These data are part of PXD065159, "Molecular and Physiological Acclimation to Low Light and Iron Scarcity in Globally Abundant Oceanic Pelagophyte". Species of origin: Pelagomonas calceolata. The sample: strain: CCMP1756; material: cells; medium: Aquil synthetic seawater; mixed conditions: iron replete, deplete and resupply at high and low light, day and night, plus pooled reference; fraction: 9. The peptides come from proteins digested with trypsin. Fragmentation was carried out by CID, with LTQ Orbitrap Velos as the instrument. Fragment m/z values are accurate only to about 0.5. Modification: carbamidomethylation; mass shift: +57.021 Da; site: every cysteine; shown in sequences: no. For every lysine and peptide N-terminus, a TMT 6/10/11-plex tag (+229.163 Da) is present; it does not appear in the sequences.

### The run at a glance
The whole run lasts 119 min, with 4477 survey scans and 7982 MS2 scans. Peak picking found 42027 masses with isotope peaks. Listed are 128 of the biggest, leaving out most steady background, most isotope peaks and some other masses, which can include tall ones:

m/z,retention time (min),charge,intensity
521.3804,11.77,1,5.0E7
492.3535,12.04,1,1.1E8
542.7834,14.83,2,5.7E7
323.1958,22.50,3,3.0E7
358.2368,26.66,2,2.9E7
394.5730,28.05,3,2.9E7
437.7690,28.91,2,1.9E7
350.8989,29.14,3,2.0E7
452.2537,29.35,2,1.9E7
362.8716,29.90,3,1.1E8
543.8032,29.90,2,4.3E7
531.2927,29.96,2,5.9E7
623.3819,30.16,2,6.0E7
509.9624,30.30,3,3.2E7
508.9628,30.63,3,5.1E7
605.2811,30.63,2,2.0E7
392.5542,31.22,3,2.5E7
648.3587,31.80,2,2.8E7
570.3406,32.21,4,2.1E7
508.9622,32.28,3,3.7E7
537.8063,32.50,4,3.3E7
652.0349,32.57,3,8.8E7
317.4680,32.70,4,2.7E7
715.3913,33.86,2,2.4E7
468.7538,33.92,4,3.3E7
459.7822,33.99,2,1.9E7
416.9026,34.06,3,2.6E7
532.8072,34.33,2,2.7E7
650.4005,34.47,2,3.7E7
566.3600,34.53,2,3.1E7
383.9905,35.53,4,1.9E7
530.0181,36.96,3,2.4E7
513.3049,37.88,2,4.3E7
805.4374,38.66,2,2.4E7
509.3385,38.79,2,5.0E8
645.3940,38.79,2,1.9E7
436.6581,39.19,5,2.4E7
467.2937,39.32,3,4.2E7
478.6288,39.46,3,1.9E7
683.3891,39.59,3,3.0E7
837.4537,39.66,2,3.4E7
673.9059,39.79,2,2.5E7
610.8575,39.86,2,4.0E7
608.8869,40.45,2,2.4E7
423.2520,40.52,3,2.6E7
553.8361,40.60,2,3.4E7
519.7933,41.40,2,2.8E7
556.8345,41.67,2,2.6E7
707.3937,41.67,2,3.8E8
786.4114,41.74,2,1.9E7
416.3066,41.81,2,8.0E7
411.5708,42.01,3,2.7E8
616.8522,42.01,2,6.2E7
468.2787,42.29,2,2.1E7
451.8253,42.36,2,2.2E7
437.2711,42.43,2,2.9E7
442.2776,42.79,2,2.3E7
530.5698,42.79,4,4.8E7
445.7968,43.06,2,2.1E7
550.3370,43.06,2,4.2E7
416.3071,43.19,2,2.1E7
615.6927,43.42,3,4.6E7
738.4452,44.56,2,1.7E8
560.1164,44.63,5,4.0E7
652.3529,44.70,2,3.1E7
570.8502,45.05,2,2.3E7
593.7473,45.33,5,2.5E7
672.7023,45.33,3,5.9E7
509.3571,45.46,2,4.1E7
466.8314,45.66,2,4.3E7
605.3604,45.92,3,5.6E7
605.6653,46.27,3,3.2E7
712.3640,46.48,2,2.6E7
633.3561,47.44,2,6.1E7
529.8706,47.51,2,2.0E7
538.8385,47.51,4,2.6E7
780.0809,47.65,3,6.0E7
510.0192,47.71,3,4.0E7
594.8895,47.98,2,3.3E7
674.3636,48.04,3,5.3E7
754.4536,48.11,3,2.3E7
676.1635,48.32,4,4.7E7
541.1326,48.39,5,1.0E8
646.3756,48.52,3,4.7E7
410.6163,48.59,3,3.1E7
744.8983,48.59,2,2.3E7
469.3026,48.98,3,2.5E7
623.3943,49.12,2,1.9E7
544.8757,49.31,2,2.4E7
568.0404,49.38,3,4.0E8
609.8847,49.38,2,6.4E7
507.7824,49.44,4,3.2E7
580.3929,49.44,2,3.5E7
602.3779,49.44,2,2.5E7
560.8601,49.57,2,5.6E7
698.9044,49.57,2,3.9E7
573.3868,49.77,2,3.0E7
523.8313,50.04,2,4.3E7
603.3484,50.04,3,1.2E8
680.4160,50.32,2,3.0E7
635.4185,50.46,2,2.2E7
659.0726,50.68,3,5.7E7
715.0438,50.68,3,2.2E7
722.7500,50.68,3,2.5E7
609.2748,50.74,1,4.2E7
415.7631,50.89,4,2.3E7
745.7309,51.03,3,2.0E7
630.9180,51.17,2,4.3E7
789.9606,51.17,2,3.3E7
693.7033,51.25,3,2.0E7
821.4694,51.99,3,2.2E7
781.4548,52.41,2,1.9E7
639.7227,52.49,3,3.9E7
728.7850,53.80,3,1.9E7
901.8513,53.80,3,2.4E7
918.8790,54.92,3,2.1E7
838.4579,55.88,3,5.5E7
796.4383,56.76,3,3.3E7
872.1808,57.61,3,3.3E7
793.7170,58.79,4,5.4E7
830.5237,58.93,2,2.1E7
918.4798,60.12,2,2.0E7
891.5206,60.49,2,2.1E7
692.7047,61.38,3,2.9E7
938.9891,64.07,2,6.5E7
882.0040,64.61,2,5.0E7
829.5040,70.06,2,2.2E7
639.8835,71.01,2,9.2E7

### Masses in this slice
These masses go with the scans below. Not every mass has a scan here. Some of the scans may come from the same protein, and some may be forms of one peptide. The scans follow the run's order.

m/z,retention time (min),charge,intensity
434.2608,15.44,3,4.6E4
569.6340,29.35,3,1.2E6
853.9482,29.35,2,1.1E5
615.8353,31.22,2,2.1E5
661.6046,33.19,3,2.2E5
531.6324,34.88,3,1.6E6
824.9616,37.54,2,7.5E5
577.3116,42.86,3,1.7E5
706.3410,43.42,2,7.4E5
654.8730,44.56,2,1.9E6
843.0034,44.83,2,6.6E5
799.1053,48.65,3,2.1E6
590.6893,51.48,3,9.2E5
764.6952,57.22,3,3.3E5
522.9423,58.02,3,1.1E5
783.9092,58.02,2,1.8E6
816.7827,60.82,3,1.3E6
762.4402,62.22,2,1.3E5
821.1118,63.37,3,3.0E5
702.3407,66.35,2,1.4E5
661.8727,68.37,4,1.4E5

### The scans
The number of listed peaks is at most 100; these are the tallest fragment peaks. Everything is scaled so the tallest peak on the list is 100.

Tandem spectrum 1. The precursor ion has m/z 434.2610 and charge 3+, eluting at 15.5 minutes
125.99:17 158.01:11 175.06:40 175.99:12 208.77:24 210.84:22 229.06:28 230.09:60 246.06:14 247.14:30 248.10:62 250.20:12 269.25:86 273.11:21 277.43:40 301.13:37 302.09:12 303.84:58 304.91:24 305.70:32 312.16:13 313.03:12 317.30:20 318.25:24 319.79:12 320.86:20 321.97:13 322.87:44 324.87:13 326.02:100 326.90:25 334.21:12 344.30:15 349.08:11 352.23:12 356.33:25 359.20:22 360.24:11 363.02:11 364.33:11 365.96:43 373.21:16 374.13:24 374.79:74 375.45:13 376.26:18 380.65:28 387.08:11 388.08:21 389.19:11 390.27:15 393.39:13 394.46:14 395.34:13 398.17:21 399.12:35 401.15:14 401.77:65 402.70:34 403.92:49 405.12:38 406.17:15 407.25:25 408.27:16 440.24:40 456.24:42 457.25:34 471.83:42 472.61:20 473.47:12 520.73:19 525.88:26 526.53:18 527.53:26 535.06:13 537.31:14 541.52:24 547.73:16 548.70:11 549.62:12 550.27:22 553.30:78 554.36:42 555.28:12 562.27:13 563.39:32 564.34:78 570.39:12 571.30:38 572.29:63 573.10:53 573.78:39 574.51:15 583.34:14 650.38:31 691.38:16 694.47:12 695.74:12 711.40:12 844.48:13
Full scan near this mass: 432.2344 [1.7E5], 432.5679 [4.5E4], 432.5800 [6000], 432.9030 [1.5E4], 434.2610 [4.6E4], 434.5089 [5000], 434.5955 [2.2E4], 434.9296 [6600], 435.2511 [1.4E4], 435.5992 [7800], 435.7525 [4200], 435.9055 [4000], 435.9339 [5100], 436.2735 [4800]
Fragment matches:
| m/z | ion |
|---|---|
| 175.06 | y1 |
| 359.20 | y3 |
| 456.24 | y4 |
| 553.30 | y5 |
| 277.43 | y5^2+ |
| 650.38 | y6 |
| 844.48 | y8 |
| 301.13 | b1 |
| 471.83 | b7^2+ |
| 537.31 | b3-NH3 |
| 326.02 | y6^2+ or b4^2+ |
Peptide candidates: {"ARPPPPPPSR": "99%"}
From: Cyclase (PCAL00307_LOCUS13712, A0A7S3ZYS9)

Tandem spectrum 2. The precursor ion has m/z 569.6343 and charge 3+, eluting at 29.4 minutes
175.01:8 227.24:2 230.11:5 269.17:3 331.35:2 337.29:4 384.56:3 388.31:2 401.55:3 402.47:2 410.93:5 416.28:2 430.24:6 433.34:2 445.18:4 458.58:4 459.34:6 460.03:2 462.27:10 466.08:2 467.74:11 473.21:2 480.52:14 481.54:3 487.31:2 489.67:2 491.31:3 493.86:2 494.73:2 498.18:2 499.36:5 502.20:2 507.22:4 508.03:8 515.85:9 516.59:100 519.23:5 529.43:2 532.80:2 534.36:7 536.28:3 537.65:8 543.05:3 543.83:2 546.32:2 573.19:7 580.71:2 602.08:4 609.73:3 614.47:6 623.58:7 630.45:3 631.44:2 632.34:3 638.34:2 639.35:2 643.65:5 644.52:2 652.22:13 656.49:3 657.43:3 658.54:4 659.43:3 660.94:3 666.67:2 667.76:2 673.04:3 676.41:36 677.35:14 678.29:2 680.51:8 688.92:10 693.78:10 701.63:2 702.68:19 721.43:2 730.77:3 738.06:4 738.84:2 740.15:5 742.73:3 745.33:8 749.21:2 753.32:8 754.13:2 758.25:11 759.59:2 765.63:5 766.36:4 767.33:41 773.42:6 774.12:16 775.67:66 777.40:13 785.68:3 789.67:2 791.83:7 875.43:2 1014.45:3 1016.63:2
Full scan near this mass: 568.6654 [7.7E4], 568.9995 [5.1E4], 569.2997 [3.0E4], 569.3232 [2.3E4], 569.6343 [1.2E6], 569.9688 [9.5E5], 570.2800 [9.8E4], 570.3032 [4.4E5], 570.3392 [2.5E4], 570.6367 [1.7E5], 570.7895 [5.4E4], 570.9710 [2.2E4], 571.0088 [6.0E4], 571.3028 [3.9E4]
Fragment matches:
| m/z | ion |
|---|---|
| 462.27 | y4 |
| 676.41 | y6 |
| 688.92 | y12^2+ |
| 430.24 | b2 |
| 516.59 | b7^2+ |
| 652.22 | b10^2+ |
| 702.68 | b11^2+ |
| 767.33 | b12^2+ |
| 693.78 | b11-H2O^2+ or b11-NH3^2+ |
| 677.35 | y6 isotope |
Peptide candidates: {"TVSRENDLTGTER": "99%"}
From: Uncharacterized protein (PECAL_5P02910, A0A8J2SMB4)

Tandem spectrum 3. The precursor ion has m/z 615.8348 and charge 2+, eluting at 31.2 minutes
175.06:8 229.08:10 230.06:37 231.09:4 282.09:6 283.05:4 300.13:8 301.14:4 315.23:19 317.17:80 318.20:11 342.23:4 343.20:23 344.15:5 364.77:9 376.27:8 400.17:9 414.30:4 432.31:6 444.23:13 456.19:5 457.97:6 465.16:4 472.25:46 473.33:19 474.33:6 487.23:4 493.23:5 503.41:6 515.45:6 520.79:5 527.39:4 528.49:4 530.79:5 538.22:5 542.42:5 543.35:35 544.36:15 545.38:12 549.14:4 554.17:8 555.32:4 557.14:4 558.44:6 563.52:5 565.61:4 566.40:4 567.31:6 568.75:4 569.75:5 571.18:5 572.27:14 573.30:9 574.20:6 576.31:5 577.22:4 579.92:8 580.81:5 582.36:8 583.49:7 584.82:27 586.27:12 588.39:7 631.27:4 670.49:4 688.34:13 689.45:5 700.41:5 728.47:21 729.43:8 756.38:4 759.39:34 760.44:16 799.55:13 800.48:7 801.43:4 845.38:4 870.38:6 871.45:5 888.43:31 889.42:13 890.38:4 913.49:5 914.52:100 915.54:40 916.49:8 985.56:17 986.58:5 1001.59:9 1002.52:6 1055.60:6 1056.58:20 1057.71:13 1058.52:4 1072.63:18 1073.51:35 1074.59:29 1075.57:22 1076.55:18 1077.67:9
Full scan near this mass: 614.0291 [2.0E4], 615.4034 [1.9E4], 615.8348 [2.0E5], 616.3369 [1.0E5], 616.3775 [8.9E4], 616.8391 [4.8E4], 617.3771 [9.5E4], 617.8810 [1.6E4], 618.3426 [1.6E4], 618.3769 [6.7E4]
Fragment matches:
| m/z | ion |
|---|---|
| 175.06 | y1 |
| 317.17 | y3 |
| 432.31 | y4 |
| 631.27 | y6 |
| 688.34 | y7 |
| 759.39 | y8 |
| 888.43 | y9 |
| 343.20 | b1 |
| 472.25 | b2 |
| 543.35 | b3 |
| 728.47 | b5 |
| 799.55 | b6 |
| 914.52 | b7 |
| 985.56 | b8 |
| 1056.58 | b9 |
| 229.08 | y2-NH3 |
| 414.30 | y4-H2O |
| 870.38 | y9-H2O |
| 582.36 | b4-H2O |
| 315.23 | a1 |
| 444.23 | a2 |
| 515.45 | a3 |
| 700.41 | a5 |
| 473.33 | b2 isotope |
| 544.36 | b3 isotope |
| 689.45 | y7 isotope |
| 729.43 | b5 isotope |
| 760.44 | y8 isotope |
| 800.48 | b6 isotope |
| 889.42 | y9 isotope |
| 915.54 | b7 isotope |
| 986.58 | b8 isotope |
| 1057.71 | b9 isotope |
Peptide candidates: {"LEAGQADAAR": "99%"}
From: Uncharacterized protein (PCAL00307_LOCUS19789, A0A7S4A5F6)

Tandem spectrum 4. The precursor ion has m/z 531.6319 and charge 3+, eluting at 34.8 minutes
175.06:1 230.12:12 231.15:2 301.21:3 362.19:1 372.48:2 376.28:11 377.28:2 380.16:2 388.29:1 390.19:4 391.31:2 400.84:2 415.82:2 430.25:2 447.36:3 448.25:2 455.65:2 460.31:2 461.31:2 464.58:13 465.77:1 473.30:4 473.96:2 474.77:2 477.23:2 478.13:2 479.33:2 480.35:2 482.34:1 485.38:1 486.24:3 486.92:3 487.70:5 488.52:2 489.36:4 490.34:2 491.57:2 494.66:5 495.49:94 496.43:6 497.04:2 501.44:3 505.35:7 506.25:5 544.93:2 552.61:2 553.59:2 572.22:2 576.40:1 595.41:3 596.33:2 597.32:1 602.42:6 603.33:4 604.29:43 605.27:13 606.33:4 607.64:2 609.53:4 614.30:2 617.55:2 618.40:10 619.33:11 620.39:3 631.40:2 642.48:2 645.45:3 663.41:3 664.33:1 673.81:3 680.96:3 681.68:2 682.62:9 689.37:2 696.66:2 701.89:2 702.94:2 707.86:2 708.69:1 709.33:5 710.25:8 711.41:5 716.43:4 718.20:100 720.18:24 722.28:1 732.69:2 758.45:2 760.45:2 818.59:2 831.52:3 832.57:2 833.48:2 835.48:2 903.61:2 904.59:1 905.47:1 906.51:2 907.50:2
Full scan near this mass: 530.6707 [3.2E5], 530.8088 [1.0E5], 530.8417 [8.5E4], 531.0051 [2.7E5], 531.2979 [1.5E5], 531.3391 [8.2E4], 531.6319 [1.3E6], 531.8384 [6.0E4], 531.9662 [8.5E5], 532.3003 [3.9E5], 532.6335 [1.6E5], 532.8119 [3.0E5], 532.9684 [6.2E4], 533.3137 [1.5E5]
Fragment matches:
| m/z | ion |
|---|---|
| 376.28 | y1 |
| 505.35 | y2 |
| 619.33 | y3 |
| 495.49 | y6^2+ |
| 390.19 | b1 |
| 489.36 | b2 |
| 604.29 | b3 |
| 377.28 | y1 isotope |
| 605.27 | b3 isotope |
| 620.39 | y3 isotope |
Peptide candidates: {"CVDLTRNEK": "85%", "anything else": "15%"}
From: ABM domain-containing protein (PCAL00307_LOCUS7844, A0A7S4E641)

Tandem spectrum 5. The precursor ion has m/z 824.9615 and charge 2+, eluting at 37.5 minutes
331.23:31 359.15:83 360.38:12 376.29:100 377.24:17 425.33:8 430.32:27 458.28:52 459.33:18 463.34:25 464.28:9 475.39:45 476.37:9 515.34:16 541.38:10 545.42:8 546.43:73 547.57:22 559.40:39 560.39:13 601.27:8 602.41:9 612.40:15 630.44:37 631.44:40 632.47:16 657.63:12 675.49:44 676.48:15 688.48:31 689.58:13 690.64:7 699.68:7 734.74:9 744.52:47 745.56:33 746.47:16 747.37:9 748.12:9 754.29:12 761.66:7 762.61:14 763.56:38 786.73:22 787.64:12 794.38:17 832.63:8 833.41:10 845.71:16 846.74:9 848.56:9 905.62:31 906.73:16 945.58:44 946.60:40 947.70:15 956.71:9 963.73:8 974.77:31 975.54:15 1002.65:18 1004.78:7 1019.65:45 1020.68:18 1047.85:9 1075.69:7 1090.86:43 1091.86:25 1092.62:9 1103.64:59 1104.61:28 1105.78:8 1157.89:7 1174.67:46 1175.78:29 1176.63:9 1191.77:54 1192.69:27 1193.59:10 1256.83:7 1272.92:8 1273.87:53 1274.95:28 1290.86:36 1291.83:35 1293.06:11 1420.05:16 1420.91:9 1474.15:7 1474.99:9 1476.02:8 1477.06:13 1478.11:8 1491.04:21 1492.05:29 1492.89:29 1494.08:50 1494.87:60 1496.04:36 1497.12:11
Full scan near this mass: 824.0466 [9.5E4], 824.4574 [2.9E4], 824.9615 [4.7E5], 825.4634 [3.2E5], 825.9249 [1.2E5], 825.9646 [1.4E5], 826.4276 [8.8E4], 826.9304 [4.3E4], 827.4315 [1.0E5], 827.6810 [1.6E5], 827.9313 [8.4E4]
Fragment matches:
| m/z | ion |
|---|---|
| 376.29 | y1 |
| 475.39 | y2 |
| 546.43 | y3 |
| 675.49 | y4 |
| 905.62 | y6 |
| 1019.65 | y7 |
| 1090.86 | y8 |
| 1191.77 | y9 |
| 1290.86 | y10 |
| 359.15 | b1 |
| 458.28 | b2 |
| 559.40 | b3 |
| 630.44 | b4 |
| 744.52 | b5 |
| 1103.64 | b8 |
| 1174.67 | b9 |
| 1273.87 | b10 |
| 1002.65 | y7-NH3 |
| 1272.92 | y10-H2O |
| 541.38 | b3-H2O |
| 612.40 | b4-H2O |
| 1256.83 | b10-NH3 |
| 331.23 | a1 |
| 430.32 | a2 |
| 602.41 | a4 |
| 1075.69 | a8 |
| 377.24 | y1 isotope |
| 459.33 | b2 isotope |
| 476.37 | y2 isotope |
| 547.57 | y3 isotope |
| 560.39 | b3 isotope |
| 676.48 | y4 isotope |
| 906.73 | y6 isotope |
| 1020.68 | y7 isotope |
| 1091.86 | y8 isotope |
| 1104.61 | b8 isotope |
| 1175.78 | b9 isotope |
| 1192.69 | y9 isotope |
| 1274.95 | b10 isotope |
| 1291.83 | y10 isotope |
Peptide candidates: {"EVTANTEEAVK": "99%"}
From: Uncharacterized protein (PCAL00307_LOCUS17096, A0A7S4EB54)

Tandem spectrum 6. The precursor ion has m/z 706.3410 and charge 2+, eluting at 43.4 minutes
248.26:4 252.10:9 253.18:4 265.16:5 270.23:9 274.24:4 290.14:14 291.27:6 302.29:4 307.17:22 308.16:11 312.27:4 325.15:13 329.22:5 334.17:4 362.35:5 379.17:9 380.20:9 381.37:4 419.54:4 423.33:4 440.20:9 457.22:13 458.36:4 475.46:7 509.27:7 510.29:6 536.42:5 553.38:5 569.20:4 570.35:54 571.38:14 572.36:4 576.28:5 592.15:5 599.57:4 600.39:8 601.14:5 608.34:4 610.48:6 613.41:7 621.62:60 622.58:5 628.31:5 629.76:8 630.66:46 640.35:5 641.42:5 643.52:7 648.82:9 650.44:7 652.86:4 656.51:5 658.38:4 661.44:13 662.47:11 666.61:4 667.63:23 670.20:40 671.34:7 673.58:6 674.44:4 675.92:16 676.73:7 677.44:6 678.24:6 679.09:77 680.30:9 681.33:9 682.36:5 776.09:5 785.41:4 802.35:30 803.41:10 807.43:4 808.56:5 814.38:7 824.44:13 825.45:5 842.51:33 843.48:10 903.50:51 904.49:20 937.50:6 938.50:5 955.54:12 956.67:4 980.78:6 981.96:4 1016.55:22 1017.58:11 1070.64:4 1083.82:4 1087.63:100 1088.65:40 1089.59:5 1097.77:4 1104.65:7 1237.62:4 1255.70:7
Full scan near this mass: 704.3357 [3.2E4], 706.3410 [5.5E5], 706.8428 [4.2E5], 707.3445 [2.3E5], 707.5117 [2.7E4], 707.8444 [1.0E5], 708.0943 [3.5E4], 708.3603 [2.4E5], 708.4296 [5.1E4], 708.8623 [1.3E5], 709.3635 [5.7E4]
Fragment matches: -
Peptide candidates: unknown

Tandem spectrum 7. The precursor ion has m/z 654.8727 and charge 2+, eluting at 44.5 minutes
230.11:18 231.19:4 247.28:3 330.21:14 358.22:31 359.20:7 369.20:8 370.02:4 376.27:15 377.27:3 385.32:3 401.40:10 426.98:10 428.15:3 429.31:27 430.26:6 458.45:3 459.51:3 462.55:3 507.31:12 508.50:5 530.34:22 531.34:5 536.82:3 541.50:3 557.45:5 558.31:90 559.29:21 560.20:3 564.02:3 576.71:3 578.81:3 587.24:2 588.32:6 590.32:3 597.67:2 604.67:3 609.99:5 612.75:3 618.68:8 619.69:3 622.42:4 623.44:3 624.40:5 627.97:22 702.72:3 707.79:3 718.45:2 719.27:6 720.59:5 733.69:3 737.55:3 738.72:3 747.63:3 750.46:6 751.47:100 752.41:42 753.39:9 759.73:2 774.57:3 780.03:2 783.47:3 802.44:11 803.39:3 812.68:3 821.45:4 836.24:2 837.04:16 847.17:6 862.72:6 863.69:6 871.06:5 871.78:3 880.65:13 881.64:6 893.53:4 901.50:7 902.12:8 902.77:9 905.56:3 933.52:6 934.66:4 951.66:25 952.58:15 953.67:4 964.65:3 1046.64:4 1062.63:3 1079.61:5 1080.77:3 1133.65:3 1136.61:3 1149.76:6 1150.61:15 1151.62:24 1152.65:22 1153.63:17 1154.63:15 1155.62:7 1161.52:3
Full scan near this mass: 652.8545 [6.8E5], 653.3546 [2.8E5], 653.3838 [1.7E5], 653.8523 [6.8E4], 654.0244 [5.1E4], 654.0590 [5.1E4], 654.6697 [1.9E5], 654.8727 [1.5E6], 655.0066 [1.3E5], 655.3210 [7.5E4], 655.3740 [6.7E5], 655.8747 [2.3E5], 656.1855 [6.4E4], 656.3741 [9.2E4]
Fragment matches:
| m/z | ion |
|---|---|
| 376.27 | y1 |
| 507.31 | y2 |
| 751.47 | y4 |
| 880.65 | y5 |
| 951.66 | y6 |
| 358.22 | b1 |
| 429.31 | b2 |
| 558.31 | b3 |
| 802.44 | b5 |
| 330.21 | a1 |
| 401.40 | a2 |
| 530.34 | a3 |
| 377.27 | y1 isotope |
| 430.26 | b2 isotope |
| 508.50 | y2 isotope |
| 559.29 | b3 isotope |
| 752.41 | y4 isotope |
| 803.39 | b5 isotope |
| 881.64 | y5 isotope |
| 952.58 | y6 isotope |
Peptide candidates: {"QAEPFMK": "55%", "anything else": "45%"}
From: ABM domain-containing protein (PCAL00307_LOCUS7844, A0A7S4E641), if the peptide is right

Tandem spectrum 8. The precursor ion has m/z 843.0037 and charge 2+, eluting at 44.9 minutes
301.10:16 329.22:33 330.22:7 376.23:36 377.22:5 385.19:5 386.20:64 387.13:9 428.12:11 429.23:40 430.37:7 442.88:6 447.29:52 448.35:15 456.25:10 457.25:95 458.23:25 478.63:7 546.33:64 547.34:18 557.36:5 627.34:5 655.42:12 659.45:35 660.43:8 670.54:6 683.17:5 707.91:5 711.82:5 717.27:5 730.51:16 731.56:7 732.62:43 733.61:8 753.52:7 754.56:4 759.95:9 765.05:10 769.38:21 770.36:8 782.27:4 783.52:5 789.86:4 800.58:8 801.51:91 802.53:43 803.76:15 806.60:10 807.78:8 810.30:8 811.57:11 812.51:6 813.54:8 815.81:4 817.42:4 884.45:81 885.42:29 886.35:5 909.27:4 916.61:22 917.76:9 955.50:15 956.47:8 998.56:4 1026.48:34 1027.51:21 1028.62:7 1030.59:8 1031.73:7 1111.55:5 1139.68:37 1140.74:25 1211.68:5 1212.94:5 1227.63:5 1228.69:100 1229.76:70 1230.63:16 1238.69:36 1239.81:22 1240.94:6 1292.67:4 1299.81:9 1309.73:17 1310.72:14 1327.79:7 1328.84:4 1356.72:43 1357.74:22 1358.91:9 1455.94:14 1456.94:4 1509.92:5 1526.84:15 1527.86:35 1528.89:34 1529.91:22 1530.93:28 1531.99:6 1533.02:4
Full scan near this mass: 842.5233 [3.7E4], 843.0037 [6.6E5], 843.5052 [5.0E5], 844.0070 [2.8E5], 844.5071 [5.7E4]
Fragment matches:
| m/z | ion |
|---|---|
| 376.23 | y1 |
| 447.29 | y2 |
| 546.33 | y3 |
| 659.45 | y4 |
| 730.51 | y5 |
| 801.51 | y6 |
| 916.61 | y7 |
| 1030.59 | y8 |
| 1228.69 | y10 |
| 1299.81 | y11 |
| 1356.72 | y12 |
| 329.22 | b1 |
| 386.20 | b2 |
| 457.25 | b3 |
| 655.42 | b5 |
| 769.38 | b6 |
| 884.45 | b7 |
| 955.50 | b8 |
| 1026.48 | b9 |
| 1139.68 | b10 |
| 1238.69 | b11 |
| 1309.73 | b12 |
| 783.52 | y6-H2O |
| 1211.68 | y10-NH3 |
| 1292.67 | b12-NH3 |
| 301.10 | a1 |
| 429.23 | a3 |
| 627.34 | a5 |
| 998.56 | a9 |
| 377.22 | y1 isotope |
| 387.13 | b2 isotope |
| 448.35 | y2 isotope |
| 458.23 | b3 isotope |
| 547.34 | y3 isotope |
| 660.43 | y4 isotope |
| 731.56 | y5 isotope |
| 770.36 | b6 isotope |
| 802.53 | y6 isotope |
| 885.42 | b7 isotope |
| 917.76 | y7 isotope |
| 956.47 | b8 isotope |
| 1027.51 | b9 isotope |
| 1140.74 | b10 isotope |
| 1229.76 | y10 isotope |
| 1239.81 | b11 isotope |
| 1310.72 | b12 isotope |
| 1357.74 | y12 isotope |
Peptide candidates: {"VGAPTNDAAIVAK": "99%"}
From: PAP-associated domain-containing protein (PCAL00307_LOCUS19393, A0A7S4A5C0)

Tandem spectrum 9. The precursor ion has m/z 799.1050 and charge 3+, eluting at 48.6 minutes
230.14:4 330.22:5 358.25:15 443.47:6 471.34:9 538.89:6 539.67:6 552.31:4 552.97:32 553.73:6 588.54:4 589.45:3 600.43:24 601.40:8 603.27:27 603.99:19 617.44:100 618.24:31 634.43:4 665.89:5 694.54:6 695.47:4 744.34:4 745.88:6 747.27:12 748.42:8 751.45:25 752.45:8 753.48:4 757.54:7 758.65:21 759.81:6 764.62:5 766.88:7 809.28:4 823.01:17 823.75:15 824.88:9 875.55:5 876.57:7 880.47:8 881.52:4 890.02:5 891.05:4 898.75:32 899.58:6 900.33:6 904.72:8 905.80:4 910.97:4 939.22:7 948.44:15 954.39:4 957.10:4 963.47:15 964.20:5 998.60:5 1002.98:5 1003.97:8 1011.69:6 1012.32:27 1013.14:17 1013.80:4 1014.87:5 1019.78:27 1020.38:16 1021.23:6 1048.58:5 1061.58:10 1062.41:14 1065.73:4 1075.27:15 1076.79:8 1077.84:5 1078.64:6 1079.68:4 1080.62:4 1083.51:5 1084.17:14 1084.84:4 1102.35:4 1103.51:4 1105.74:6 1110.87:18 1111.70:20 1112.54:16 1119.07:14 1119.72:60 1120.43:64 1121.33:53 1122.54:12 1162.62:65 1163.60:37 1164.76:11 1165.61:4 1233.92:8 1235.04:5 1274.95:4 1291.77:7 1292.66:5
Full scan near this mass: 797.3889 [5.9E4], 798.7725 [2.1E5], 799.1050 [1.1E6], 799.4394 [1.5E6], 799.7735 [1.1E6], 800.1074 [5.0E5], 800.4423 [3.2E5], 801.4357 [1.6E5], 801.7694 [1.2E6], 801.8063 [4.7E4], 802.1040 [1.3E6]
Fragment matches:
| m/z | ion |
|---|---|
| 751.45 | y6 |
| 880.47 | y7 |
| 1162.62 | y10 |
| 1291.77 | y11 |
| 898.75 | y13^2+ |
| 963.47 | y14^2+ |
| 1019.78 | y15^2+ |
| 358.25 | b1 |
| 471.34 | b2 |
| 600.43 | b3 |
| 747.27 | b4 |
| 552.97 | b5^2+ |
| 1233.92 | b6 |
| 617.44 | b6^2+ |
| 694.54 | b8^2+ |
| 758.65 | b9^2+ |
| 823.01 | b10^2+ |
| 904.72 | b11^2+ |
| 948.44 | b12^2+ |
| 1012.32 | b13^2+ |
| 1061.58 | b14^2+ |
| 330.22 | a1 |
| 1076.79 | a5 |
| 601.40 | b3 isotope |
| 748.42 | b4 isotope |
| 752.45 | y6 isotope |
| 881.52 | y7 isotope |
| 1163.60 | y10 isotope |
| 1235.04 | b6 isotope |
| 1292.66 | y11 isotope |
Peptide candidates: {"QLEFKEPGQEYSQVVR": "99%"}
From: Eukaryotic translation initiation factor 4C (PECAL_2P01640, A0A8J2WG83)

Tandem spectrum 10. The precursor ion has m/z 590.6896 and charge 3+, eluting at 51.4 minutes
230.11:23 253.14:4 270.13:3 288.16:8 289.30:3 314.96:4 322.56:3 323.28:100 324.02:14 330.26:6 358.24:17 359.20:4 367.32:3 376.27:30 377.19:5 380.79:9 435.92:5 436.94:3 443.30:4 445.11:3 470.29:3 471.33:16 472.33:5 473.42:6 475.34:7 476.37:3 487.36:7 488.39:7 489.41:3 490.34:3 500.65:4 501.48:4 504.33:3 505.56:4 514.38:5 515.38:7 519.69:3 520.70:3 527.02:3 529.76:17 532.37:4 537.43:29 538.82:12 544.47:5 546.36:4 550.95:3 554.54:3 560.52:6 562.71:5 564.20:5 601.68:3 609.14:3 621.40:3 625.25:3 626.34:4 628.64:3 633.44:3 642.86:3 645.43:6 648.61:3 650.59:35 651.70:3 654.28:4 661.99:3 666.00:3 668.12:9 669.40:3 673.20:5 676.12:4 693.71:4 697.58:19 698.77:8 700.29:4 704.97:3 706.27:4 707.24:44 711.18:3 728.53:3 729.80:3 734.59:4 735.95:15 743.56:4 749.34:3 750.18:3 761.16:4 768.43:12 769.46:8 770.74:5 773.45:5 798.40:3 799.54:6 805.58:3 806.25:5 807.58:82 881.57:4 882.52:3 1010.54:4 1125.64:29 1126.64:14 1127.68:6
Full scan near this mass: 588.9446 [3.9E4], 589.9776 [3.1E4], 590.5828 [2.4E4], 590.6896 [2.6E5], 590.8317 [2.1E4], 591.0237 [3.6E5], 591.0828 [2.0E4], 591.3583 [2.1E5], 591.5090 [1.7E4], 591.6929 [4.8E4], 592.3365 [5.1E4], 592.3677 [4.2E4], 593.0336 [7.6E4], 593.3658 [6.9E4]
Fragment matches:
| m/z | ion |
|---|---|
| 376.27 | y1 |
| 532.37 | y2 |
| 645.43 | y3 |
| 323.28 | y3^2+ |
| 380.79 | y4^2+ |
| 537.43 | y7^2+ |
| 650.59 | y9^2+ |
| 707.24 | y10^2+ |
| 358.24 | b1 |
| 471.33 | b2 |
| 768.43 | b5 |
| 881.57 | b6 |
| 1010.54 | b7 |
| 1125.64 | b8 |
| 514.38 | y2-H2O |
| 330.26 | a1 |
| 443.30 | a2 |
| 359.20 | b1 isotope |
| 377.19 | y1 isotope |
| 472.33 | b2 isotope |
| 1126.64 | b8 isotope |
Peptide candidates: {"QLPEAIEDLRK": "99%"}
From: Uncharacterized protein (PECAL_2P25750, A0A8J2SG77)

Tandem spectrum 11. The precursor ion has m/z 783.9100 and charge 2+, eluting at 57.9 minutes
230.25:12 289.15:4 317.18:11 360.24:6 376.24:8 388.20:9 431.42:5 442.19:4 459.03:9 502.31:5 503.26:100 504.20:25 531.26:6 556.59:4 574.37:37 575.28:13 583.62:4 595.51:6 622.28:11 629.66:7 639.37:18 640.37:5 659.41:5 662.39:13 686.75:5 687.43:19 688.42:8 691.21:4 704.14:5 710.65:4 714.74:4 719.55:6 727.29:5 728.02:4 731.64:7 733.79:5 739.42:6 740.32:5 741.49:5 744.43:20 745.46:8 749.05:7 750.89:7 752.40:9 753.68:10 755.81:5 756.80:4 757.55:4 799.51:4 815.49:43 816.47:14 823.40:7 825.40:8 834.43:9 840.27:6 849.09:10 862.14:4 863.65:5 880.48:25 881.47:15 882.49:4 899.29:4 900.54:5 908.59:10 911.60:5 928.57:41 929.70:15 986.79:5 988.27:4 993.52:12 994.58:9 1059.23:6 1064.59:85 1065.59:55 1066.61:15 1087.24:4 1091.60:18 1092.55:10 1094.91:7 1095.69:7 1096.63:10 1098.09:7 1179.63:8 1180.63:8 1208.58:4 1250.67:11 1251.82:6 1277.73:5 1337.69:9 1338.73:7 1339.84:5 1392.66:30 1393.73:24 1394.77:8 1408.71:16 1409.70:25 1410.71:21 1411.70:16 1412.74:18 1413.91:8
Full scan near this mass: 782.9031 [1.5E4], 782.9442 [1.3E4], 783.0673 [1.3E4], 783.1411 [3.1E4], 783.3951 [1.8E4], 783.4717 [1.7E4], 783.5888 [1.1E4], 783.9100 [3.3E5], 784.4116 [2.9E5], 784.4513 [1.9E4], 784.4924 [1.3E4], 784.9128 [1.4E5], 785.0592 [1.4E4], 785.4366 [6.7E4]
Fragment matches:
| m/z | ion |
|---|---|
| 639.37 | y4 |
| 752.40 | y5 |
| 823.40 | y6 |
| 880.48 | y7 |
| 993.52 | y8 |
| 1064.59 | y9 |
| 1179.63 | y10 |
| 1250.67 | y11 |
| 317.18 | b1 |
| 388.20 | b2 |
| 503.26 | b3 |
| 574.37 | b4 |
| 687.43 | b5 |
| 744.43 | b6 |
| 815.49 | b7 |
| 928.57 | b8 |
| 1091.60 | b9 |
| 1277.73 | b10 |
| 1392.66 | b11 |
| 622.28 | y4-NH3 |
| 289.15 | a1 |
| 360.24 | a2 |
| 659.41 | a5 |
| 900.54 | a8 |
| 504.20 | b3 isotope |
| 575.28 | b4 isotope |
| 640.37 | y4 isotope |
| 688.42 | b5 isotope |
| 745.46 | b6 isotope |
| 816.47 | b7 isotope |
| 881.47 | y7 isotope |
| 929.70 | b8 isotope |
| 994.58 | y8 isotope |
| 1065.59 | y9 isotope |
| 1092.55 | b9 isotope |
| 1251.82 | y11 isotope |
| 1393.73 | b11 isotope |
Peptide candidates: {"SADALGAIYWDR": "99%"}
From: ABM domain-containing protein (PCAL00307_LOCUS7844, A0A7S4E641)

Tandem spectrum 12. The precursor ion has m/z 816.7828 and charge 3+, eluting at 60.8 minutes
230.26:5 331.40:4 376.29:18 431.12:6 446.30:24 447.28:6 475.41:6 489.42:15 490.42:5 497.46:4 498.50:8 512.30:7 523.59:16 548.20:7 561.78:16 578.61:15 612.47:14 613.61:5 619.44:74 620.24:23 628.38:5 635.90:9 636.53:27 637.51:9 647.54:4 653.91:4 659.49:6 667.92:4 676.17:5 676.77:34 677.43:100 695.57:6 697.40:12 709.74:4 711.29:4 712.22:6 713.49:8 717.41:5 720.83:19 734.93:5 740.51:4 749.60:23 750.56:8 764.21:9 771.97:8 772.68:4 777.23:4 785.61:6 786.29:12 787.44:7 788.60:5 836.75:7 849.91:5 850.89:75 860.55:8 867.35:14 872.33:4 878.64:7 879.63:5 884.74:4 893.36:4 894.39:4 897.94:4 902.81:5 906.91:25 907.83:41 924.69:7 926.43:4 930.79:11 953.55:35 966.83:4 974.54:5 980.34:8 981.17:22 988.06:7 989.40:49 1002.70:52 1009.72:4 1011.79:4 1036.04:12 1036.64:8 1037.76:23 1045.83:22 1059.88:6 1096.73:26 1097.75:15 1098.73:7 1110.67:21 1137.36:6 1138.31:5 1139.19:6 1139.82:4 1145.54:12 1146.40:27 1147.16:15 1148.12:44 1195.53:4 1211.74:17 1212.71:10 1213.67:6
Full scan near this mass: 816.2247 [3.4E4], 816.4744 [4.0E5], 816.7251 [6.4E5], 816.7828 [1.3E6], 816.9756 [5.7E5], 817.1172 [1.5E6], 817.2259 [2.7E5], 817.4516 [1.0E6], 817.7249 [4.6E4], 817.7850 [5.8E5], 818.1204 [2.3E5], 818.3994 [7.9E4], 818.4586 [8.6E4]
Fragment matches:
| m/z | ion |
|---|---|
| 376.29 | y1 |
| 489.42 | y2 |
| 636.53 | y3 |
| 749.60 | y4 |
| 878.64 | y5 |
| 1009.72 | y6 |
| 1096.73 | y7 |
| 1211.74 | y8 |
| 713.49 | y10^2+ |
| 331.40 | b1 |
| 446.30 | b2 |
| 860.55 | b4 |
| 619.44 | b7^2+ |
| 676.77 | b8^2+ |
| 720.83 | b9^2+ |
| 850.89 | b11^2+ |
| 906.91 | b12^2+ |
| 475.41 | a3 |
| 786.29 | b10^2+ or y11-H2O^2+ |
| 447.28 | b2 isotope |
| 490.42 | y2 isotope |
| 637.51 | y3 isotope |
| 750.56 | y4 isotope |
| 1097.75 | y7 isotope |
| 1212.71 | y8 isotope |
Peptide candidates: {"TDGKYVDDSMELFIK": "99%"}
From: Uncharacterized protein (PCAL00307_LOCUS17096, A0A7S4EB54)

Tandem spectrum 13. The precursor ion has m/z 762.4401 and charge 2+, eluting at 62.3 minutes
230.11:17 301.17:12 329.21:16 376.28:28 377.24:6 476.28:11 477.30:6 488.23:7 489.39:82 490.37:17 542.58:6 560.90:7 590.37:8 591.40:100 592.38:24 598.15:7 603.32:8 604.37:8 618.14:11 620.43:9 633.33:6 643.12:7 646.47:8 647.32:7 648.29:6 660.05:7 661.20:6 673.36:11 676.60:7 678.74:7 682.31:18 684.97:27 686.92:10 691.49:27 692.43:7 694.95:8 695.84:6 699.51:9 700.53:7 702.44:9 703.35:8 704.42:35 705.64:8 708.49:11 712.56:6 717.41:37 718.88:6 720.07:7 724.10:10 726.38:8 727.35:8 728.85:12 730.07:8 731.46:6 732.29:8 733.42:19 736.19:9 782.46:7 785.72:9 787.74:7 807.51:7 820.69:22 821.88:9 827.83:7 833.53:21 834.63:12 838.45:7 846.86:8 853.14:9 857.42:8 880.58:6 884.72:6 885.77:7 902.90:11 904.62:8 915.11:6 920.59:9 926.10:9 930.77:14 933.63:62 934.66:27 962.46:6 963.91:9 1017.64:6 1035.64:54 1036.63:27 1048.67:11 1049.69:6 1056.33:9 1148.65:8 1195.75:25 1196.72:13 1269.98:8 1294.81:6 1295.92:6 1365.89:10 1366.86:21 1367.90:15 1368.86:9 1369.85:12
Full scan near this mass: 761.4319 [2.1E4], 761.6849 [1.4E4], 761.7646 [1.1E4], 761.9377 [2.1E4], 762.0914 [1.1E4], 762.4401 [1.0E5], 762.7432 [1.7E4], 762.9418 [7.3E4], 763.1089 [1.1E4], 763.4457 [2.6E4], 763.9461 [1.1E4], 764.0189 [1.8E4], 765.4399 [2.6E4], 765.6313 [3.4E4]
Fragment matches:
| m/z | ion |
|---|---|
| 376.28 | y1 |
| 489.39 | y2 |
| 604.37 | y3 |
| 691.49 | y4 |
| 933.63 | y6 |
| 1048.67 | y7 |
| 1195.75 | y8 |
| 329.21 | b1 |
| 476.28 | b2 |
| 591.40 | b3 |
| 704.42 | b4 |
| 833.53 | b5 |
| 920.59 | b6 |
| 1035.64 | b7 |
| 1148.65 | b8 |
| 1017.64 | b7-H2O |
| 377.24 | y1 isotope |
| 490.37 | y2 isotope |
| 592.38 | b3 isotope |
| 692.43 | y4 isotope |
| 834.63 | b5 isotope |
| 934.66 | y6 isotope |
| 1036.63 | b7 isotope |
| 1049.69 | y7 isotope |
| 1196.72 | y8 isotope |
Peptide candidates: {"VFDLESDLK": "99%"}
From: Uncharacterized protein (PECAL_6P11120, A0A8J2X4U5)

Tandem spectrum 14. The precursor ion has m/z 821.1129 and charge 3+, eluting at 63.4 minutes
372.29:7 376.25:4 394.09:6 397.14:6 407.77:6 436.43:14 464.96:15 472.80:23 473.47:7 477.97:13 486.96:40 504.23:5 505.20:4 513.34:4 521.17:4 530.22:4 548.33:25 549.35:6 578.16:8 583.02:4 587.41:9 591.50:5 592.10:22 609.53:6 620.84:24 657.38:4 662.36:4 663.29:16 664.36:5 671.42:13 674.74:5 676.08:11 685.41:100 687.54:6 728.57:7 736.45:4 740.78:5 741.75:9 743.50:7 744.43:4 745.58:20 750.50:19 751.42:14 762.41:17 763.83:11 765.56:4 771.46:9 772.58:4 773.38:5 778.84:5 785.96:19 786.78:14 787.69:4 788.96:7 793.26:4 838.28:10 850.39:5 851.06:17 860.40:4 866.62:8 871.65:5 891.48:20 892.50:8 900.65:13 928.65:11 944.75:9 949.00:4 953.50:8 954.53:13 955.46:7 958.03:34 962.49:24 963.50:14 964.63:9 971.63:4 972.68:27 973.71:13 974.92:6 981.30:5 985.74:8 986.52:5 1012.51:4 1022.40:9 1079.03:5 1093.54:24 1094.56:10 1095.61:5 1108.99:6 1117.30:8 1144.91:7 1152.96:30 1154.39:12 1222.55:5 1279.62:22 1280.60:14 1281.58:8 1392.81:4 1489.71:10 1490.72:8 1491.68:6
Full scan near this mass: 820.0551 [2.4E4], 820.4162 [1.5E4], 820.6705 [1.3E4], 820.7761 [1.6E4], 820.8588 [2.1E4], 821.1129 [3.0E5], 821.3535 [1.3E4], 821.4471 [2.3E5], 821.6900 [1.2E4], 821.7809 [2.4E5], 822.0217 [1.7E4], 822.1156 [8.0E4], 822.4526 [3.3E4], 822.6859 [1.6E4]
Fragment matches:
| m/z | ion |
|---|---|
| 548.33 | y4 |
| 663.29 | y5 |
| 762.41 | y6 |
| 891.48 | y7 |
| 962.49 | y8 |
| 1093.54 | y9 |
| 1222.55 | y10 |
| 1279.62 | y11 |
| 1392.81 | y12 |
| 1489.71 | y13 |
| 745.58 | y13^2+ |
| 587.41 | b1 |
| 743.50 | b3 |
| 372.29 | b3^2+ |
| 407.77 | b4^2+ |
| 871.65 | b5 |
| 436.43 | b5^2+ |
| 972.68 | b6 |
| 486.96 | b6^2+ |
| 592.10 | b8^2+ |
| 620.84 | b9^2+ |
| 685.41 | b10^2+ |
| 750.50 | b11^2+ |
| 785.96 | b12^2+ |
| 1022.40 | b16^2+ |
| 676.08 | b10-H2O^2+ |
| 549.35 | y4 isotope |
| 664.36 | y5 isotope |
| 892.50 | y7 isotope |
| 963.50 | y8 isotope |
| 973.71 | b6 isotope |
| 1094.56 | y9 isotope |
| 1280.60 | y11 isotope |
| 1490.72 | y13 isotope |
Peptide candidates: {"KVGAGTPLGEMAEVDELMR": "99%"}
From: DEK C-terminal domain-containing protein (PECAL_3P16750, A0A8J2SF50)

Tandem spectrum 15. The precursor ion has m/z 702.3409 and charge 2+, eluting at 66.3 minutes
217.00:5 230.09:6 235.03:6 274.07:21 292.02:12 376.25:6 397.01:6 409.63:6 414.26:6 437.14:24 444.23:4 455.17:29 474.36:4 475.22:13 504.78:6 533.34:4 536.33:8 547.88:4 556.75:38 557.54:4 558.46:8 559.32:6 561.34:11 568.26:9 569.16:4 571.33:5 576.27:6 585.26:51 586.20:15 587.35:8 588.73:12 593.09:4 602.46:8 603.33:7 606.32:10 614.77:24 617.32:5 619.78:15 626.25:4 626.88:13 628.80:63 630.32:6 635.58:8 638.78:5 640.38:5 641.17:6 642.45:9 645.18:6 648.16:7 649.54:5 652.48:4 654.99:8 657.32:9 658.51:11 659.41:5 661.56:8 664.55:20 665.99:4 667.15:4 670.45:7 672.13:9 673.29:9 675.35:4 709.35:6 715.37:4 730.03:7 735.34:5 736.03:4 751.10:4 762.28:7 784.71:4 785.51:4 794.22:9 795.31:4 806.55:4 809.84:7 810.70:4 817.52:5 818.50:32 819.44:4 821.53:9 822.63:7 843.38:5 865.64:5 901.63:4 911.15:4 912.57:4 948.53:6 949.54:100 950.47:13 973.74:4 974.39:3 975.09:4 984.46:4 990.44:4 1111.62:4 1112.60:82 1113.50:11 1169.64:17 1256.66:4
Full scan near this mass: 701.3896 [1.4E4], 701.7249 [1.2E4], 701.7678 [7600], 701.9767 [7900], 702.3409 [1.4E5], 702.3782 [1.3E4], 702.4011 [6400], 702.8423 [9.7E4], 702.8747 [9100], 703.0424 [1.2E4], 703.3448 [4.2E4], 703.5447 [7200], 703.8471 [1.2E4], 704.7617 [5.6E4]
Fragment matches:
| m/z | ion |
|---|---|
| 235.03 | y2 |
| 292.02 | y3 |
| 455.17 | y4 |
| 586.20 | y5 |
| 715.37 | y6 |
| 843.38 | y7 |
| 990.44 | y8 |
| 414.26 | b2 |
| 561.34 | b3 |
| 818.50 | b5 |
| 949.54 | b6 |
| 1112.60 | b7 |
| 1169.64 | b8 |
| 1256.66 | b9 |
| 274.07 | y3-H2O |
| 437.14 | y4-H2O |
| 568.26 | y5-H2O |
| 533.34 | a3 |
| 569.16 | y5-H2O isotope |
| 819.44 | b5 isotope |
| 950.47 | b6 isotope |
| 1113.50 | b7 isotope |
Peptide candidates: {"ALFQEMYGSE": "99%"}
From: Uncharacterized protein (PECAL_5P02910, A0A8J2SMB4)

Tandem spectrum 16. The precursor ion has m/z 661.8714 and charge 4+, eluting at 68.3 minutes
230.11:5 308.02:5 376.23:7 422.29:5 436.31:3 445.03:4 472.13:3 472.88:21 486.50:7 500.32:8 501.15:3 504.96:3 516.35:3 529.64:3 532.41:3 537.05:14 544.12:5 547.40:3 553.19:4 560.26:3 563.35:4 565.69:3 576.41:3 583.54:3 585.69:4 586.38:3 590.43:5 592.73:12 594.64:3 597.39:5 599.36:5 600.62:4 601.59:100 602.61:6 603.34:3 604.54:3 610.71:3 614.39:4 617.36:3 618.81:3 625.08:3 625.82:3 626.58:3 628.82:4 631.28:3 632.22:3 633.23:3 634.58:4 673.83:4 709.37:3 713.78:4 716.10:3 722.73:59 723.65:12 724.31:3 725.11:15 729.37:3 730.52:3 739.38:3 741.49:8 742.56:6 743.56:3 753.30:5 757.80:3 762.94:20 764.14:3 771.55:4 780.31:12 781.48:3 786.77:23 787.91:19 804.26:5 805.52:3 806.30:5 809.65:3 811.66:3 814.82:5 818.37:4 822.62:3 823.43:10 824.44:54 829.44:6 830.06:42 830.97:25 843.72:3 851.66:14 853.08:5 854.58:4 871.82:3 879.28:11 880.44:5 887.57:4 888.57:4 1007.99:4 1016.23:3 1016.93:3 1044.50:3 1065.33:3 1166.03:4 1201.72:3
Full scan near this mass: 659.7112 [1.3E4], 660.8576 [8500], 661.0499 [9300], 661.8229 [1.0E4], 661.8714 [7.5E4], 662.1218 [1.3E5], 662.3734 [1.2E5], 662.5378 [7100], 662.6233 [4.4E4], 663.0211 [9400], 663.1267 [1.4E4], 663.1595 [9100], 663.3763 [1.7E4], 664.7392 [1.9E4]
Fragment matches:
| m/z | ion |
|---|---|
| 472.88 | y4 |
| 830.06 | y5 |
| 537.05 | y7^2+ |
| 823.43 | y12^2+ |
| 500.32 | b7^2+ |
| 786.77 | b12^2+ |
| 851.66 | b13^2+ |
| 824.44 | b18^3+ |
| 601.59 | b9^2+ or y8^2+ |
| 722.73 | y10^2+ or b11^2+ |
| 780.31 | y11^2+ or b17-H2O^3+ |
| 830.97 | y5 isotope |
Peptide candidates: {"LRDGSLQSDIEEELKNALR": "99%"}
From: Uncharacterized protein (PECAL_2P25750, A0A8J2SG77)

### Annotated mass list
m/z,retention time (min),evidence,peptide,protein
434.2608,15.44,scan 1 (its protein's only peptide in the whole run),ARPPPPPPSR,Cyclase (A0A7S3ZYS9) (rests on one peptide)
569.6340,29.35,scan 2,TVSRENDLTGTER,Uncharacterized protein (A0A8J2SMB4)
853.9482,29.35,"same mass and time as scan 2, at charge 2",TVSRENDLTGTER,Uncharacterized protein (A0A8J2SMB4)
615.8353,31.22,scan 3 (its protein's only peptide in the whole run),LEAGQADAAR,Uncharacterized protein (A0A7S4A5F6) (rests on one peptide)
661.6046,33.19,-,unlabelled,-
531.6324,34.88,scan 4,CVDLTRNEK,ABM domain-containing protein (A0A7S4E641)
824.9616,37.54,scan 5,EVTANTEEAVK,Uncharacterized protein (A0A7S4EB54)
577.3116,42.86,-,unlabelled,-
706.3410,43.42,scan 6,unlabelled,-
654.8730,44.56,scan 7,QAEPFMK (uncertain),"ABM domain-containing protein (A0A7S4E641), if the peptide is right"
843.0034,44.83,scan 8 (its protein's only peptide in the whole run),VGAPTNDAAIVAK,PAP-associated domain-containing protein (A0A7S4A5C0) (rests on one peptide)
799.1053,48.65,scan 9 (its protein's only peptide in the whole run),QLEFKEPGQEYSQVVR,Eukaryotic translation initiation factor 4C (A0A8J2WG83) (rests on one peptide)
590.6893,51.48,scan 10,QLPEAIEDLRK,Uncharacterized protein (A0A8J2SG77)
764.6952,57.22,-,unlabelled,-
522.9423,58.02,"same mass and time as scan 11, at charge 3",SADALGAIYWDR,ABM domain-containing protein (A0A7S4E641)
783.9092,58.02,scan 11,SADALGAIYWDR,ABM domain-containing protein (A0A7S4E641)
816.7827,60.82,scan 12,TDGKYVDDSMELFIK,Uncharacterized protein (A0A7S4EB54)
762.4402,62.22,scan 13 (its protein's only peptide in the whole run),VFDLESDLK,Uncharacterized protein (A0A8J2X4U5) (rests on one peptide)
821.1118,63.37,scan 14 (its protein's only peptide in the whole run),KVGAGTPLGEMAEVDELMR,DEK C-terminal domain-containing protein (A0A8J2SF50) (rests on one peptide)
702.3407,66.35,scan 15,ALFQEMYGSE,Uncharacterized protein (A0A8J2SMB4)
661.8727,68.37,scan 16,LRDGSLQSDIEEELKNALR,Uncharacterized protein (A0A8J2SG77)

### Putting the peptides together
- Scans 2 and 15: 2 peptides of Uncharacterized protein (PECAL_5P02910, A0A8J2SMB4). These scans cover residues 150-162 and 225-234 of its 234 residues.
- Scans 4 and 11: 2 peptides of ABM domain-containing protein (PCAL00307_LOCUS7844, A0A7S4E641). These scans cover residues 178-186 and 252-263 of its 272 residues. Scan 7 may belong here too.
- Scans 5 and 12: 2 peptides of Uncharacterized protein (PCAL00307_LOCUS17096, A0A7S4EB54). These scans cover residues 73-98 of its 635 residues.
- Scans 10 and 16: 2 peptides of Uncharacterized protein (PECAL_2P25750, A0A8J2SG77). These scans cover residues 101-111 and 136-154 of its 374 residues.